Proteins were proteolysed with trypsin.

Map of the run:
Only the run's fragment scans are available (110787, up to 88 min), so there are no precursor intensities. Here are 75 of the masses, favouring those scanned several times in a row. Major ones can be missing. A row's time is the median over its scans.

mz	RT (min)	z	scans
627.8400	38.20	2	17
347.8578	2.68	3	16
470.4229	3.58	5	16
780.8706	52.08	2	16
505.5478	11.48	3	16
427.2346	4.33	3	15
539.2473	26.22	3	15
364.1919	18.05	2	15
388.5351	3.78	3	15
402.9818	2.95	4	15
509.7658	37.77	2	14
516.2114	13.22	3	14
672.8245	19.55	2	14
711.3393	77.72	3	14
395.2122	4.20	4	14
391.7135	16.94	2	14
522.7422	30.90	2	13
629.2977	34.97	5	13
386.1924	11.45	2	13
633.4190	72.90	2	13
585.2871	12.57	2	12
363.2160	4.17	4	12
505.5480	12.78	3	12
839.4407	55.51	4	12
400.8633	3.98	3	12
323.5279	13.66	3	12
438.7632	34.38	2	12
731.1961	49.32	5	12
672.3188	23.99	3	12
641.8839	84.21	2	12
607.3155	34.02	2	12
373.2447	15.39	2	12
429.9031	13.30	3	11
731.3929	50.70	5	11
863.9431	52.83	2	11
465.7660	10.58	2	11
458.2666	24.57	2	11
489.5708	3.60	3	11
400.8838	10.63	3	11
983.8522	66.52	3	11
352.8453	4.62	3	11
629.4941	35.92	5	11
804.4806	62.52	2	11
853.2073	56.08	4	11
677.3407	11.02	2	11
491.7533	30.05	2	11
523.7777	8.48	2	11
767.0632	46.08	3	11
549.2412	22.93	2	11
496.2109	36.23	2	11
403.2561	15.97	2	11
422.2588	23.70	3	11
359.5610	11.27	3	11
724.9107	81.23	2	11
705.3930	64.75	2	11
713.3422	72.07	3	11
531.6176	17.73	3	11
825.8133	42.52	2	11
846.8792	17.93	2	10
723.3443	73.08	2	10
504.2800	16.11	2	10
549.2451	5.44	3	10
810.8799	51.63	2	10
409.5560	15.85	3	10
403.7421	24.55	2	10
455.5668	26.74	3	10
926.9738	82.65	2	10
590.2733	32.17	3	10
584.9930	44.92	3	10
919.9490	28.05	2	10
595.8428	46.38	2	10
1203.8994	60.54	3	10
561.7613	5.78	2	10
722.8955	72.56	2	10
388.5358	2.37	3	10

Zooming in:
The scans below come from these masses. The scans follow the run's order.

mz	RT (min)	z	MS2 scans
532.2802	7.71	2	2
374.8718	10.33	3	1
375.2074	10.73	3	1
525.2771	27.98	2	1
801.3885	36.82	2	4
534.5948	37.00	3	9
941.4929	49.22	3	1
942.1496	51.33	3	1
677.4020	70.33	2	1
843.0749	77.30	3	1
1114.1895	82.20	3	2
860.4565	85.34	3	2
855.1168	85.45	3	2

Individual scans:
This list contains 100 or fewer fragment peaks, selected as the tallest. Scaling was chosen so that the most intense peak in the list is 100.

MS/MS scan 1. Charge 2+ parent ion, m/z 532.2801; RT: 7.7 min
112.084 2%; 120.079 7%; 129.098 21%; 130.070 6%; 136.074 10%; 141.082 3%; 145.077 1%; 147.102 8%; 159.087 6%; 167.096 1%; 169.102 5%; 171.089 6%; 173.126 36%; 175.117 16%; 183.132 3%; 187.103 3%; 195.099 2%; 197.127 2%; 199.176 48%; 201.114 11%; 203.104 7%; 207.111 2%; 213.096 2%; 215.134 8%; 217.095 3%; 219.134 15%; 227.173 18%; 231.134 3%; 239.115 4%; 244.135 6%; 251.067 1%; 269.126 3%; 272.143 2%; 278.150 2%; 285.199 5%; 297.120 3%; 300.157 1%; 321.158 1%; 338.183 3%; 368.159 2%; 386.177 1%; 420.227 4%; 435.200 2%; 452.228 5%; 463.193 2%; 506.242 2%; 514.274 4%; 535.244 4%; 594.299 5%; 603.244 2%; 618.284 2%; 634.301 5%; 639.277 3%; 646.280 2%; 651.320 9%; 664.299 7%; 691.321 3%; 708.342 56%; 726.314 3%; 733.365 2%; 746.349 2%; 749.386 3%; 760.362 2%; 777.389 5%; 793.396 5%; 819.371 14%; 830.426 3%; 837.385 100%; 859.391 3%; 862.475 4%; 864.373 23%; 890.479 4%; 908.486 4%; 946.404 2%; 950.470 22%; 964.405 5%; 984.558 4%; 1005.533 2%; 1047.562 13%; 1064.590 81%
Ion assignments: immonium Y (136.074), y1 (175.117), b2 (227.173), internal-LEG (300.157), y2-NH3 (321.158), y2 (338.183), y3-NH3 (435.200), y3 (452.228), y5 (594.299), y6 (651.320), y7-NH3 (691.321), y7 (708.342), y8-H2O (819.371), y8 (837.385), y9 (950.470)
Match: ILEGGAANYR [0.99]

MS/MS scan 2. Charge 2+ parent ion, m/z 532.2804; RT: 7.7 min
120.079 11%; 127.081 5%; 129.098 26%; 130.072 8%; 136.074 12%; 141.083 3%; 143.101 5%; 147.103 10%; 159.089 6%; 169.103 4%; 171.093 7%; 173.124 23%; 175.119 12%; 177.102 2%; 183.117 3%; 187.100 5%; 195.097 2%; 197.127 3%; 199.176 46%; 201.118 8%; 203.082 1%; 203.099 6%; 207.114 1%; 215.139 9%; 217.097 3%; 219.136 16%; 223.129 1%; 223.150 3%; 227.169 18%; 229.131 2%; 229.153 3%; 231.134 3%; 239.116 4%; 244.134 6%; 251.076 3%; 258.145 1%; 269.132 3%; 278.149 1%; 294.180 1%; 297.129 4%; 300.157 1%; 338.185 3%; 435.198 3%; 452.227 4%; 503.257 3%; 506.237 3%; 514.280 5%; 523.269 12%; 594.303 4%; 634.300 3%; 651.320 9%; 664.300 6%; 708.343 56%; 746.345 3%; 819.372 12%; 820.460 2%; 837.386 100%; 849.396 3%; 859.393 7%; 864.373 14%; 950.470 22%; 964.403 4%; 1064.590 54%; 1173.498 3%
The same precursor as scan 1 and at about the same time. Shared peaks include scan 1's y1, y2, y3, y5, y6, y7, y8 and y9.
Ion assignments: immonium Y (136.074), y1 (175.119), internal-LEG (300.157), y2 (338.185), y3-NH3 (435.198), y3 (452.227), y4-NH3 (506.237), y4 (523.269), y5 (594.303), y6-NH3 (634.300), y6 (651.320), y7 (708.343), y8-H2O (819.372), y8 (837.386), y9 (950.470)
Match: ILEGGAANYR [0.99]

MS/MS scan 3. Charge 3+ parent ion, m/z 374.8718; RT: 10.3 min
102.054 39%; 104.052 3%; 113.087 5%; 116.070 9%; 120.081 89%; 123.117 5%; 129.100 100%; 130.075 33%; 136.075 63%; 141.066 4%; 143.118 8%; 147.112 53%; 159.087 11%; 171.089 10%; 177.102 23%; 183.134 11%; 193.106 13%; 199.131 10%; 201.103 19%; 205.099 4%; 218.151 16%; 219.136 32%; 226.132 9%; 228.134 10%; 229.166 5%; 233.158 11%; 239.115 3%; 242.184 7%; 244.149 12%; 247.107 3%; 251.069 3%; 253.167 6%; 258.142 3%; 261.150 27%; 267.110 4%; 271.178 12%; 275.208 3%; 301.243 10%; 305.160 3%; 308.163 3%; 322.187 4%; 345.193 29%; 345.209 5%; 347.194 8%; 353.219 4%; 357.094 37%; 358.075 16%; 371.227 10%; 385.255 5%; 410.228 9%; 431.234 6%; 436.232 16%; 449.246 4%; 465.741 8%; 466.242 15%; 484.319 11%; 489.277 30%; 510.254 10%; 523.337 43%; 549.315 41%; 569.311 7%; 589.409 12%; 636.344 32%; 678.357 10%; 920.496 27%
Ion assignments: immonium E (102.054), y1-H2O (129.100), immonium Y (136.075), y1 (147.112), y2 (218.151), b2 (242.184), y3 (347.194), b3-H2O (353.219), b3 (371.227), b4 (484.319), y4 (510.254)
Match: KLELEYEAK [0.99]

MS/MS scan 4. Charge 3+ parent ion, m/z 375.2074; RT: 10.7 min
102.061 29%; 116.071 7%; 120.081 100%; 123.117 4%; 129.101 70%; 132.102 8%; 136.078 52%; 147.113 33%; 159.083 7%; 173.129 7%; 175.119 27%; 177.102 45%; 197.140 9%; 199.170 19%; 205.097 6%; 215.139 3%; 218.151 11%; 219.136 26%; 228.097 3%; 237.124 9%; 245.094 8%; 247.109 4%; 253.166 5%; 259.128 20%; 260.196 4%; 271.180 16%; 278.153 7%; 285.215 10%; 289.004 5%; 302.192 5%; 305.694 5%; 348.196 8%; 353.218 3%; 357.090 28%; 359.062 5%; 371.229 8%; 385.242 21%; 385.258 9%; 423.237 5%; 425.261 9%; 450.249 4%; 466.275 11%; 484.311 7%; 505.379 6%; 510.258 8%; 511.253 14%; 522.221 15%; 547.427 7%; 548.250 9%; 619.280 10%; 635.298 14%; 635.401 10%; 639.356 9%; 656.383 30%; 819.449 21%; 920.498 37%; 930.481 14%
Ion assignments: y1-H2O (129.101), immonium Y (136.078), y1 (147.113), y2 (218.151), b3-H2O (353.218), b3 (371.229), b4 (484.311), y4 (510.258)
Match: KLELEYEAK via the M+1 peak [0.75]; or anything else [0.25]

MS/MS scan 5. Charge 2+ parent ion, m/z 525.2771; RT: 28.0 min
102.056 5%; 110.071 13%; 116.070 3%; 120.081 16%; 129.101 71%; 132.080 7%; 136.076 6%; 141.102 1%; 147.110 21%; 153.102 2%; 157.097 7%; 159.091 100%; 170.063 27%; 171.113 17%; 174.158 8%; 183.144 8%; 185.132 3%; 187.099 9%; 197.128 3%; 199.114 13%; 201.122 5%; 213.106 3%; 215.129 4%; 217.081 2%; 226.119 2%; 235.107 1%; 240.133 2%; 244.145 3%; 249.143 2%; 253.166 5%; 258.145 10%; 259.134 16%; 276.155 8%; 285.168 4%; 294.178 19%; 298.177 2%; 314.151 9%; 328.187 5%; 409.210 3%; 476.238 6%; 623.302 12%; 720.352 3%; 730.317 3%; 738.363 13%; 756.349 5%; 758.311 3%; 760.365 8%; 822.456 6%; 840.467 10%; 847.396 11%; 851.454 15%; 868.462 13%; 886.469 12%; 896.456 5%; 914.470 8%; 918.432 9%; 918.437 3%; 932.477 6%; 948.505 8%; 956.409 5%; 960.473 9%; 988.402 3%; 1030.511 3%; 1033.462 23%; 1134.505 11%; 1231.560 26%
Ion assignments: immonium E (102.056), immonium F (120.081), y1-H2O (129.101), y1 (147.110), a2 (171.113), y2 (294.178), y3 (409.210), y6-H2O (720.352), y6 (738.363), y7 (851.454), y8 (948.505)
Match: TPLETVDFK [0.99]

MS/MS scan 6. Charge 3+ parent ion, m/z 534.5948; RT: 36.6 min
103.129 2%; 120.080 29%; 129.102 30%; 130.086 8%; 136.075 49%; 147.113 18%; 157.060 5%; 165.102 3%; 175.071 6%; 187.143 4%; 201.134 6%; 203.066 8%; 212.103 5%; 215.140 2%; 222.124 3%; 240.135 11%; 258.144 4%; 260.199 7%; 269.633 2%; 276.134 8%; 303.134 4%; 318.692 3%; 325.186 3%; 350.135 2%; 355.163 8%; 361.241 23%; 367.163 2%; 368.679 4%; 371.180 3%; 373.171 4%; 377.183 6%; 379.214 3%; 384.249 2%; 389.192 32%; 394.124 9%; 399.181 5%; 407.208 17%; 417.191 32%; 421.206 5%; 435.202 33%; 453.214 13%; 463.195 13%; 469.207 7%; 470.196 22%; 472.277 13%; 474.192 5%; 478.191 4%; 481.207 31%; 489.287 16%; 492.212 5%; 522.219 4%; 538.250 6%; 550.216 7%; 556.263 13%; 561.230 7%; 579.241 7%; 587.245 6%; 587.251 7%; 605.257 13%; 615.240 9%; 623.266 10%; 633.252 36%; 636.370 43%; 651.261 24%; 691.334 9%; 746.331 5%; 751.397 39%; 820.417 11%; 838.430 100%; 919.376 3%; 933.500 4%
Ion assignments: immonium F (120.080), y1-H2O (129.102), y1-NH3 (130.086), immonium Y (136.075), y1 (147.113), internal-SD-CO (175.071), internal-TL-CO (187.143), internal-SD (203.066), internal-TL (215.140), b2-H2O (240.135), b2 (258.144), y2 (260.199), internal-FQ (276.134), y5++ (318.692), internal-SDF (350.135), b3-H2O (355.163), y3 (361.241), b3 (373.171), internal-FQT (377.183), internal-DDY (394.124), b7-H2O++ (417.191), y4-NH3 (472.277), internal-SDFQ (478.191), internal-DFQT (492.212), internal-KDDY (522.219), a5 (623.266), b5-H2O (633.252), y5 (636.370), b5 (651.261), b6-H2O (746.331), y6 (751.397), y7-H2O (820.417), y7 (838.430), y8-H2O (933.500)
Match: EKDDYLSDFQTLK [0.99]

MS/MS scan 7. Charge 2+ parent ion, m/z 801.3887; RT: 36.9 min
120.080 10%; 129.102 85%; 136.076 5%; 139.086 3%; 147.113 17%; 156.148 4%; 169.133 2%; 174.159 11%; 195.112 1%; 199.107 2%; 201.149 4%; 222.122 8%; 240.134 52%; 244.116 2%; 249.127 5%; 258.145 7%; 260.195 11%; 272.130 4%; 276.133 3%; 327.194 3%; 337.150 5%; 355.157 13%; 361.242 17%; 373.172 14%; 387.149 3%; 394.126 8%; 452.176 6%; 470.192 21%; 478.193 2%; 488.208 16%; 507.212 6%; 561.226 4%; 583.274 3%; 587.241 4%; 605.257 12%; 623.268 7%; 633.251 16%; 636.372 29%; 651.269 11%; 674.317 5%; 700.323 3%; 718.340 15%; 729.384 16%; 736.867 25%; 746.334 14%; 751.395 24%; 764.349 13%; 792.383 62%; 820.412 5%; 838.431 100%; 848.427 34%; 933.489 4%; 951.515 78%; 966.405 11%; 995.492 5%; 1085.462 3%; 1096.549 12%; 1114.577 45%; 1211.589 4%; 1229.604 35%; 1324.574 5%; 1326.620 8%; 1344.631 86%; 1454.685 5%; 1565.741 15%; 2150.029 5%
Same neutral mass as scan 6, at another charge and at about the same time. Shared peaks include that scan's b3, b5, y1, y2, y3, y5, y6 and y7.
Ion assignments: immonium F (120.080), y1-H2O (129.102), immonium Y (136.076), y1 (147.113), b2-H2O (240.134), b2 (258.145), y2 (260.195), internal-FQ (276.133), b3-H2O (355.157), y3 (361.242), b3 (373.172), internal-DDY (394.126), b4-H2O (470.192), internal-SDFQ (478.193), internal-DDYL (507.212), a5 (623.268), b5-H2O (633.251), y5 (636.372), b5 (651.269), y12++ (736.867), b6-H2O (746.334), y6 (751.395), b6 (764.349), p-H2O++ (792.383), y7-H2O (820.412), y7 (838.431), y8 (951.515), b8 (966.405), y9 (1114.577), y10-H2O (1211.589), y10 (1229.604), b11-H2O (1324.574), y11-H2O (1326.620), y11 (1344.631)
Match: EKDDYLSDFQTLK [0.99]

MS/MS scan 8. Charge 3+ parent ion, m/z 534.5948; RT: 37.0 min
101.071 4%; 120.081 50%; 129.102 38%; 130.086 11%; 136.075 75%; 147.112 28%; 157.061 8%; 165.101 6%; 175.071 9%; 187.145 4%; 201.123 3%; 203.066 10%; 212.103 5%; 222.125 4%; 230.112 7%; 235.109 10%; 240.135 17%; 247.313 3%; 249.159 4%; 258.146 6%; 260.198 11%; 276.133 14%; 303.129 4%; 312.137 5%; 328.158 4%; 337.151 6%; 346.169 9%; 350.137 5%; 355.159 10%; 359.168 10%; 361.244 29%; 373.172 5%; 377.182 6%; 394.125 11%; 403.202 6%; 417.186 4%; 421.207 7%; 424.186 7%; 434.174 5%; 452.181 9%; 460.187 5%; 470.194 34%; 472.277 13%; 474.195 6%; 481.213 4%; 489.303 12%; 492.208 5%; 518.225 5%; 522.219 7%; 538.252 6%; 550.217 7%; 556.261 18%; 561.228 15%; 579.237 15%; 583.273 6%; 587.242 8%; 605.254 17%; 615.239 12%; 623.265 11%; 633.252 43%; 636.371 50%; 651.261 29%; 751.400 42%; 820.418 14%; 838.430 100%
Same precursor as scan 6 and at about the same time. The peaks in common include scan 6's b3, b5, y1, y2, y3, y5, y6 and y7.
Ion assignments: immonium Q (101.071), immonium F (120.081), y1-H2O (129.102), y1-NH3 (130.086), immonium Y (136.075), y1 (147.112), internal-SD-CO (175.071), internal-LS (201.123), internal-SD (203.066), internal-QT-H2O (212.103), internal-QT (230.112), b2-H2O (240.135), b2 (258.146), y2 (260.198), internal-FQ (276.133), internal-SDF (350.137), b3-H2O (355.159), y3 (361.244), b3 (373.172), internal-FQT (377.182), internal-DDY (394.125), b7-H2O++ (417.186), y4-NH3 (472.277), y4 (489.303), internal-DFQT (492.208), internal-KDDY (522.219), a5 (623.265), b5-H2O (633.252), y5 (636.371), b5 (651.261), y6 (751.400), y7-H2O (820.418), y7 (838.430)
Match: EKDDYLSDFQTLK [0.99]

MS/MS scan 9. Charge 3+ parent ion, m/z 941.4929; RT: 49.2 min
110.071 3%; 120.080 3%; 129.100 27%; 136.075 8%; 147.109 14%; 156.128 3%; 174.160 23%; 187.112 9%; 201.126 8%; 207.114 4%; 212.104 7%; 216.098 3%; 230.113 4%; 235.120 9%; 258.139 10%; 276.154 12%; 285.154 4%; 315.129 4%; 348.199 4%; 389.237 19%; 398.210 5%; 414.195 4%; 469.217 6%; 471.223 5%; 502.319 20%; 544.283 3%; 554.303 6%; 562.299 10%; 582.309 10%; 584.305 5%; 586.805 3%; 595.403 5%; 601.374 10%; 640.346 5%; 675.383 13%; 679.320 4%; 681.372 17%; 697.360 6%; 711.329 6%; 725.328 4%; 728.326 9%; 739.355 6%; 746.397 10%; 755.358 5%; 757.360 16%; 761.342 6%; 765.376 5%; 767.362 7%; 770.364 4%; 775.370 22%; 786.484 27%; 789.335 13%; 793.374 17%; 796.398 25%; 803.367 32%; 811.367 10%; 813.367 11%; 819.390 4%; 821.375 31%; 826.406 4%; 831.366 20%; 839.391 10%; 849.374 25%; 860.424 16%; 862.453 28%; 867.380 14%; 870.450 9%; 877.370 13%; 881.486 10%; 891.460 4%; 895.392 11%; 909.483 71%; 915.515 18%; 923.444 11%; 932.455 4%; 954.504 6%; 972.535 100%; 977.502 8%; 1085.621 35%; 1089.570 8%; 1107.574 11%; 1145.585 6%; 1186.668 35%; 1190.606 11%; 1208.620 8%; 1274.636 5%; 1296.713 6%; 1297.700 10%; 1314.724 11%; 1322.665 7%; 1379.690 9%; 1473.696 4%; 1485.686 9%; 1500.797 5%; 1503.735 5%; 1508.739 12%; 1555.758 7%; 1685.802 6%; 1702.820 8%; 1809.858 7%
Ion assignments: immonium H (110.071), immonium Y (136.075), a2 (207.114), internal-QT-H2O (212.104), internal-TN (216.098), internal-QT (230.113), internal-PH (235.120), y2 (276.154), internal-GQV (285.154), internal-GEQ (315.129), y3 (389.237), internal-PTTN (414.195), b4 (469.217), internal-PTTNG (471.223), y4 (502.319), b10++ (554.303), internal-PHLVD (562.299), b5 (582.309), internal-PHLVDL (675.383), b6 (681.372), y7 (786.484), b7 (796.398), b16-H2O++ (860.424), a8 (881.486), b8-H2O (891.460), b8 (909.483), y8 (915.515), y9 (972.535), y10 (1085.621), b10-H2O (1089.570), b10 (1107.574), y11 (1186.668), b11-H2O (1190.606), b11 (1208.620), y12-H2O (1296.713), y12-NH3 (1297.700), y12 (1314.724), b12 (1322.665), b13 (1379.690), y14 (1500.797), b14 (1508.739)
Match: YAPHLVDLPTTNGEQTLGEGQVLLEK [0.99]

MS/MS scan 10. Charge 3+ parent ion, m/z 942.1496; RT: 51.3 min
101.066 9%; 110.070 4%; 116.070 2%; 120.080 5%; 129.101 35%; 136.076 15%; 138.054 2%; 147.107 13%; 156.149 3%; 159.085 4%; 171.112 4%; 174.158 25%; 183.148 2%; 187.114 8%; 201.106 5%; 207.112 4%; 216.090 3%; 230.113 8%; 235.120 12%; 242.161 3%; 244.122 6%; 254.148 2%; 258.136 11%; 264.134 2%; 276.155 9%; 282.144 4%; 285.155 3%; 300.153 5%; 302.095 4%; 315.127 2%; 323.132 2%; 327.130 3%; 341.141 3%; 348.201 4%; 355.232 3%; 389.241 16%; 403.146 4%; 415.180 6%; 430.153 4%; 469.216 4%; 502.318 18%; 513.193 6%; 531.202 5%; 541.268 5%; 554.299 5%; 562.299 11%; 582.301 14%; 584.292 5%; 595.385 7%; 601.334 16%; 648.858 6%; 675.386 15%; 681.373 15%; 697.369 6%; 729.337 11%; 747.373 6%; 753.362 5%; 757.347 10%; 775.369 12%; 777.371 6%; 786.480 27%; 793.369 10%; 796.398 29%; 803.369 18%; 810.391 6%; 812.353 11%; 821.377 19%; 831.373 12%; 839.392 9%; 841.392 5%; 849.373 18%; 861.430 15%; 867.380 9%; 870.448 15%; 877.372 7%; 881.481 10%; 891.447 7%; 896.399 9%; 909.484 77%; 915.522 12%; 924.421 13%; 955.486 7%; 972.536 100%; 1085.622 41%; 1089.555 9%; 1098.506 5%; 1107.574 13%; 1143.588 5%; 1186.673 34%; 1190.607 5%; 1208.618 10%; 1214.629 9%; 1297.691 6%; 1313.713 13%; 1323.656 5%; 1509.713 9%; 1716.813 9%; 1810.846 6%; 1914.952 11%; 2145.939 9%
Ion assignments: immonium H (110.070), y1-H2O (129.101), immonium Y (136.076), internal-LG (171.112), a2 (207.112), internal-QT (230.113), internal-PH (235.120), y2 (276.155), internal-PTT-H2O (282.144), internal-GQV (285.155), internal-PTT (300.153), internal-PHL (348.201), y3 (389.241), internal-TN[Deamidated]GE (403.146), internal-PTTN[Deamidated] (415.180), b4 (469.216), y4 (502.318), b10++ (554.299), internal-PHLVD (562.299), b5 (582.301), y12-H2O++ (648.858), internal-PHLVDL (675.386), b6 (681.373), y7 (786.480), b7 (796.398), b15-H2O++ (810.391), b8 (909.484), y8 (915.522), y9 (972.536), y10 (1085.622), b10-H2O (1089.555), b10 (1107.574), y11 (1186.673), b11-H2O (1190.607), b11 (1208.618), y12-NH3 (1297.691), b12 (1323.656), b14 (1509.713), y18 (1914.952)
Match: YAPHLVDLPTTN[Deamidated]GEQTLGEGQVLLEK via the M+1 peak [0.90]

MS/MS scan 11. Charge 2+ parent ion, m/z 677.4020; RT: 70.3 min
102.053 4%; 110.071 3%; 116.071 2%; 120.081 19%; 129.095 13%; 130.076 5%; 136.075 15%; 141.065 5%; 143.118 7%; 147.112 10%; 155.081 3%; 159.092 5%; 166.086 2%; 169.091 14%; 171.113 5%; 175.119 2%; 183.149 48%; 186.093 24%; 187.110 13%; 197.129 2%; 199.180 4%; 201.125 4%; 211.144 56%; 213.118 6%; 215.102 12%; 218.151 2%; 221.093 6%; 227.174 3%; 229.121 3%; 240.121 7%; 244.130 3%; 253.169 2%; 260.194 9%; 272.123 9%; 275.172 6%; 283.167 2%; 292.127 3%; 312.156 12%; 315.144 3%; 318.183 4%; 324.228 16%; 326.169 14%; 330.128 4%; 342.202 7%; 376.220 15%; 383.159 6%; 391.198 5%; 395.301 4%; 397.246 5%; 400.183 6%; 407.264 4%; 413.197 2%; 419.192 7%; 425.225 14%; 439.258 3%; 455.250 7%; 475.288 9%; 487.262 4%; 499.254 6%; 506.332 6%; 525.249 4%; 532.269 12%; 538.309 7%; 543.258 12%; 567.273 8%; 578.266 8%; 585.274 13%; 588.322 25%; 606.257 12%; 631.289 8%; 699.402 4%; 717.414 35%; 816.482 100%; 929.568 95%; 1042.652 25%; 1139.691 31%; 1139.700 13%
Ion assignments: y1 (147.112), a2 (187.110), y2-NH3 (201.125), b2 (215.102), y2 (218.151), y3 (275.172), b3 (312.156), internal-PLI (324.228), internal-DPL (326.169), internal-IVE (342.202), y4 (376.220), internal-DPLI (439.258), y5 (475.288), y7-H2O (699.402), y7 (717.414), y8 (816.482), y9 (929.568), y10 (1042.652), y11 (1139.700)
Match: VDPLIVELVTGAK [0.99]

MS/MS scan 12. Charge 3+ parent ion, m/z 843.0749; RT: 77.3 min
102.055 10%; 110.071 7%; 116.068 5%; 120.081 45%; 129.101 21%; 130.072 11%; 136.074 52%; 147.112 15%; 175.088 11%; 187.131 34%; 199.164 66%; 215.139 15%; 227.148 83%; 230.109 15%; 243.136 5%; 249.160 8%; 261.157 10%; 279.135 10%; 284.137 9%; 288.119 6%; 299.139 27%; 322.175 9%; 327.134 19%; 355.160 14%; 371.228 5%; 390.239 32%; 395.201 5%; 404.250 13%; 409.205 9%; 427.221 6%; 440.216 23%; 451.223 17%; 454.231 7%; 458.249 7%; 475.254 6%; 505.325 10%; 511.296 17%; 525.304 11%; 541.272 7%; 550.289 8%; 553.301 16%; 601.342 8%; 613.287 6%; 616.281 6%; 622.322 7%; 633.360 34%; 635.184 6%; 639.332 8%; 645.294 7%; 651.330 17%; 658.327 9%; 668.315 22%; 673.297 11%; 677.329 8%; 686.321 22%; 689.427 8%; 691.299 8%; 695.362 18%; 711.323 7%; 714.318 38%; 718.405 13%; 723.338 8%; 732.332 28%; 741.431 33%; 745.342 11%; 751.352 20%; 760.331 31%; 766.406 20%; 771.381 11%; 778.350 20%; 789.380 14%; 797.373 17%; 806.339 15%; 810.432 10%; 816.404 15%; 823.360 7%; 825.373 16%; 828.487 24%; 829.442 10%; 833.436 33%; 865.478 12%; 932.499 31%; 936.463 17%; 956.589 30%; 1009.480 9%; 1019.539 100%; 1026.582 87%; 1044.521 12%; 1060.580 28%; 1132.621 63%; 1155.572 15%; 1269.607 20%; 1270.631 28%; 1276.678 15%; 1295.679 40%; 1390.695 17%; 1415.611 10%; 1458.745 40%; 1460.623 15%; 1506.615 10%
Ion assignments: immonium E (102.055), immonium F (120.081), y1-H2O (129.101), y1 (147.112), b3 (322.175), y7++ (371.228), b4 (451.223), b5 (550.289), b6 (651.330), y8 (828.487), y10 (1026.582), y12 (1270.631)
Match: [Gln->pyro-Glu]-QLPEVTEGFASDDEPTSPAELLAK [0.90]

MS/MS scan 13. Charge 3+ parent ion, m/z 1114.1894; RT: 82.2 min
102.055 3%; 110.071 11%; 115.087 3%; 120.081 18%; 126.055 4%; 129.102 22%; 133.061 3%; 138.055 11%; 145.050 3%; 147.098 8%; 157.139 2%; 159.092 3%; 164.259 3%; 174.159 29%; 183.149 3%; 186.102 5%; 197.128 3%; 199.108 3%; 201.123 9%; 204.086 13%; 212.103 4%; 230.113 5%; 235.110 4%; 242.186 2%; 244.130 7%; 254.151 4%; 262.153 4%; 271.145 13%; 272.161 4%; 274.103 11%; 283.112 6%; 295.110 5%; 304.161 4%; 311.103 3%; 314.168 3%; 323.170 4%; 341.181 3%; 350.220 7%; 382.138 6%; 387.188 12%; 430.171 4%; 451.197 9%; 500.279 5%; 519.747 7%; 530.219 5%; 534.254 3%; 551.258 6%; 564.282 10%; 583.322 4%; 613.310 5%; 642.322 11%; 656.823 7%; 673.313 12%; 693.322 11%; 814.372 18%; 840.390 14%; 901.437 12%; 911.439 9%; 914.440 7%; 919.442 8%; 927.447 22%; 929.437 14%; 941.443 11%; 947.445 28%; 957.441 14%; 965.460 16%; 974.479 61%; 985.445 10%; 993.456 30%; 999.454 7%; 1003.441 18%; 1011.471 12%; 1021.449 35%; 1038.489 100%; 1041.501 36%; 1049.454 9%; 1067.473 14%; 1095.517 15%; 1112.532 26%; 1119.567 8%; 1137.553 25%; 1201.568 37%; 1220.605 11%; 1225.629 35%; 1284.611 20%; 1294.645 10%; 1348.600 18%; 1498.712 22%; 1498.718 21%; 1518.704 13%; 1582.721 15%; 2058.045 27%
Ion assignments: immonium E (102.055), immonium H (110.071), immonium F (120.081), internal-PT (199.108), internal-LS (201.123), internal-FS (235.110), internal-ALS-H2O (254.151), internal-ALS (272.161), internal-SAD (274.103), internal-M[Oxidation]Y-CO (283.112), internal-FM[Oxidation] (295.110), y2 (304.161), internal-M[Oxidation]Y (311.103), b3 (350.220), internal-LSAD (387.188), internal-HYE (430.171), y3 (451.197), y4-CH4SO (500.279), y8++ (519.747), y4 (564.282), b11++ (613.310), b5 (642.322), b12++ (656.823), y5 (693.322), b7 (814.372), y6 (840.390), b17-H2O++ (914.440), b8 (927.447), y7 (941.443), y8-NH3 (1021.449), y8 (1038.489), b9 (1041.501), y17-H2O++ (1049.454), b10-NH3 (1095.517), b10 (1112.532), y9-CH4SO (1137.553), y9 (1201.568), b11 (1225.629), b12-H2O (1294.645), y10 (1348.600), b14 (1498.718), y12 (1582.721)
Match: LVHYEGDLNALSADIFSFM[Oxidation]YPTFEIM[Oxidation]ER [0.99]

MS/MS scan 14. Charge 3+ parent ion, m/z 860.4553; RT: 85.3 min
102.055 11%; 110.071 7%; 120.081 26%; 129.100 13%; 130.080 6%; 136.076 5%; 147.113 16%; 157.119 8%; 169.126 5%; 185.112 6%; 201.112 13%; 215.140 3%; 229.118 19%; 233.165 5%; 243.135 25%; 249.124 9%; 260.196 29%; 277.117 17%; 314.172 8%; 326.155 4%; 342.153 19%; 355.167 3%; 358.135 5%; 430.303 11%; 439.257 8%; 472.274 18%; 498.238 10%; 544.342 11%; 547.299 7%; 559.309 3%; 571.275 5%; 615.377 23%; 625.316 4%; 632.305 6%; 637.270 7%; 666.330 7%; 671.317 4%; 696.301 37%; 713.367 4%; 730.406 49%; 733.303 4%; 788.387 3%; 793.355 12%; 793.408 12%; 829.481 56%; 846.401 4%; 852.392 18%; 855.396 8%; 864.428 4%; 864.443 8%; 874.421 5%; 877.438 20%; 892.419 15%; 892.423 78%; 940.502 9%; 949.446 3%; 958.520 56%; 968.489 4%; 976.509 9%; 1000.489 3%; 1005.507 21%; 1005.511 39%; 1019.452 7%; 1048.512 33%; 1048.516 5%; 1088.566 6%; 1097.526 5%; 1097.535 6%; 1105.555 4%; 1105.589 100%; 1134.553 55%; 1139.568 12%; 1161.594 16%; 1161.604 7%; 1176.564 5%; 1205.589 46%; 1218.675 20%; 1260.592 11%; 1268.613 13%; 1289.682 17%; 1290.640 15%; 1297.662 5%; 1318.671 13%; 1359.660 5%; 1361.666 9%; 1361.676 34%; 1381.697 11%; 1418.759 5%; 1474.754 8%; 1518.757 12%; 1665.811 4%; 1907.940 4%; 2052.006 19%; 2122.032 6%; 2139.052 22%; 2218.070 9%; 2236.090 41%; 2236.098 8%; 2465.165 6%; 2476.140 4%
Ion assignments: immonium E (102.055), immonium F (120.081), a2 (129.100), y1 (147.113), y2 (260.196), internal-LEA (314.172), internal-DANG (358.135), y4 (430.303), internal-EPVL (439.257), b5 (498.238), y5 (544.342), y6 (615.377), b7 (666.330), y7 (730.406), y8 (829.481), b9 (852.392), y9-H2O (940.502), b10 (949.446), y9 (958.520), b11 (1048.512), y10-NH3 (1088.566), y10 (1105.589), b12 (1161.594), y11 (1218.675), b13 (1290.640), b14 (1361.676), y13 (1418.759), b15 (1474.754)
Match: GVPPM[Oxidation]PAGEPVLEAIFEVDANGILK [0.99]
Likely co-fragmented peptide: LDNPSGSLEFHLEYVFNGSPDIK [z=3] - b2 (229.118), y4 (472.274), y5 (559.309), y8 (877.438), y9 (976.509), y10 (1139.568), y11 (1268.613), y12 (1381.697), y13 (1518.757), y16 (1907.940), y18 (2052.006), y19 (2139.052), y20 (2236.090), y22 (2465.165)

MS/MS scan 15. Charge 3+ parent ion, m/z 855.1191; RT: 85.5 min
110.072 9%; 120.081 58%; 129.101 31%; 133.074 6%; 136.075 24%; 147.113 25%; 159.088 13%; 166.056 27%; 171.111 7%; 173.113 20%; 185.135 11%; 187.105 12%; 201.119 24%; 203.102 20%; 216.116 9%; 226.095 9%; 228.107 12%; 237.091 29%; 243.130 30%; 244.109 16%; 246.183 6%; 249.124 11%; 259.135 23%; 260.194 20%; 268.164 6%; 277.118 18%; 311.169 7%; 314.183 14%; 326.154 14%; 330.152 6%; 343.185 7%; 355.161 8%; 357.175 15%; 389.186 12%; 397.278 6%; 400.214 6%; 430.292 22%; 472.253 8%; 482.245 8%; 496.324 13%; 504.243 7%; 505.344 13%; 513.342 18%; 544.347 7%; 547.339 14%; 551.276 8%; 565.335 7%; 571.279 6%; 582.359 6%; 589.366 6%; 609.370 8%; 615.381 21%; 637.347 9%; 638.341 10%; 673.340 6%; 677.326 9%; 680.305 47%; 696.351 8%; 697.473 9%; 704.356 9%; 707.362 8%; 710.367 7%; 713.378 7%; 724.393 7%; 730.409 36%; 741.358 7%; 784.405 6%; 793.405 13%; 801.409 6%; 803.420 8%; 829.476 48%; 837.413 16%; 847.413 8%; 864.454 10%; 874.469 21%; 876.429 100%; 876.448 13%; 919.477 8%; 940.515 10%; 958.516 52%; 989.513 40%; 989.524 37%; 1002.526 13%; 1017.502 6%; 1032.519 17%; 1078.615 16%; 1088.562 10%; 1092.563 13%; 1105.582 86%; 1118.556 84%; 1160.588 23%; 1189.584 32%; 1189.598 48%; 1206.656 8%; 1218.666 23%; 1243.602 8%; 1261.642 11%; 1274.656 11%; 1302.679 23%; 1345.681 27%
Compared with scan 14, this peptide measures about 16.01 Da lighter. Recurring here: scan 14's y2, y5, y6, y7, y8, y9, y10 and y11. Moved by the same mass: scan 14's b11 to 1032.519, b13 to 1274.656, b14 to 1345.681.
Ion assignments: immonium F (120.081), a2 (129.101), y1 (147.113), y2 (260.194), internal-PPM (326.154), internal-PAGE (355.161), b5 (482.245), y5 (544.347), y6 (615.381), b8 (707.362), y7-NH3 (713.378), y7 (730.409), y8 (829.476), y9-H2O (940.515), y9 (958.516), b11 (1032.519), y10-NH3 (1088.562), y10 (1105.582), y11 (1218.666), b13 (1274.656), b14 (1345.681)
Match: GVPPMPAGEPVLEAIFEVDANGILK [0.99]

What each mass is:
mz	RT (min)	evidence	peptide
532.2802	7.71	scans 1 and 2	ILEGGAANYR
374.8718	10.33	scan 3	KLELEYEAK
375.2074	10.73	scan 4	KLELEYEAK via the M+1 peak (uncertain)
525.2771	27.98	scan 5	TPLETVDFK
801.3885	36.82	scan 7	EKDDYLSDFQTLK
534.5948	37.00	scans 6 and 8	EKDDYLSDFQTLK
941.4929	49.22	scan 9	YAPHLVDLPTTNGEQTLGEGQVLLEK
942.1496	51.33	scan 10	YAPHLVDLPTTN[Deamidated]GEQTLGEGQVLLEK via the M+1 peak
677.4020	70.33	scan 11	VDPLIVELVTGAK
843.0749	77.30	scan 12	[Gln->pyro-Glu]-QLPEVTEGFASDDEPTSPAELLAK
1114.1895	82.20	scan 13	LVHYEGDLNALSADIFSFM[Oxidation]YPTFEIM[Oxidation]ER
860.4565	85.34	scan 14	GVPPM[Oxidation]PAGEPVLEAIFEVDANGILK
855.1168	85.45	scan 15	GVPPMPAGEPVLEAIFEVDANGILK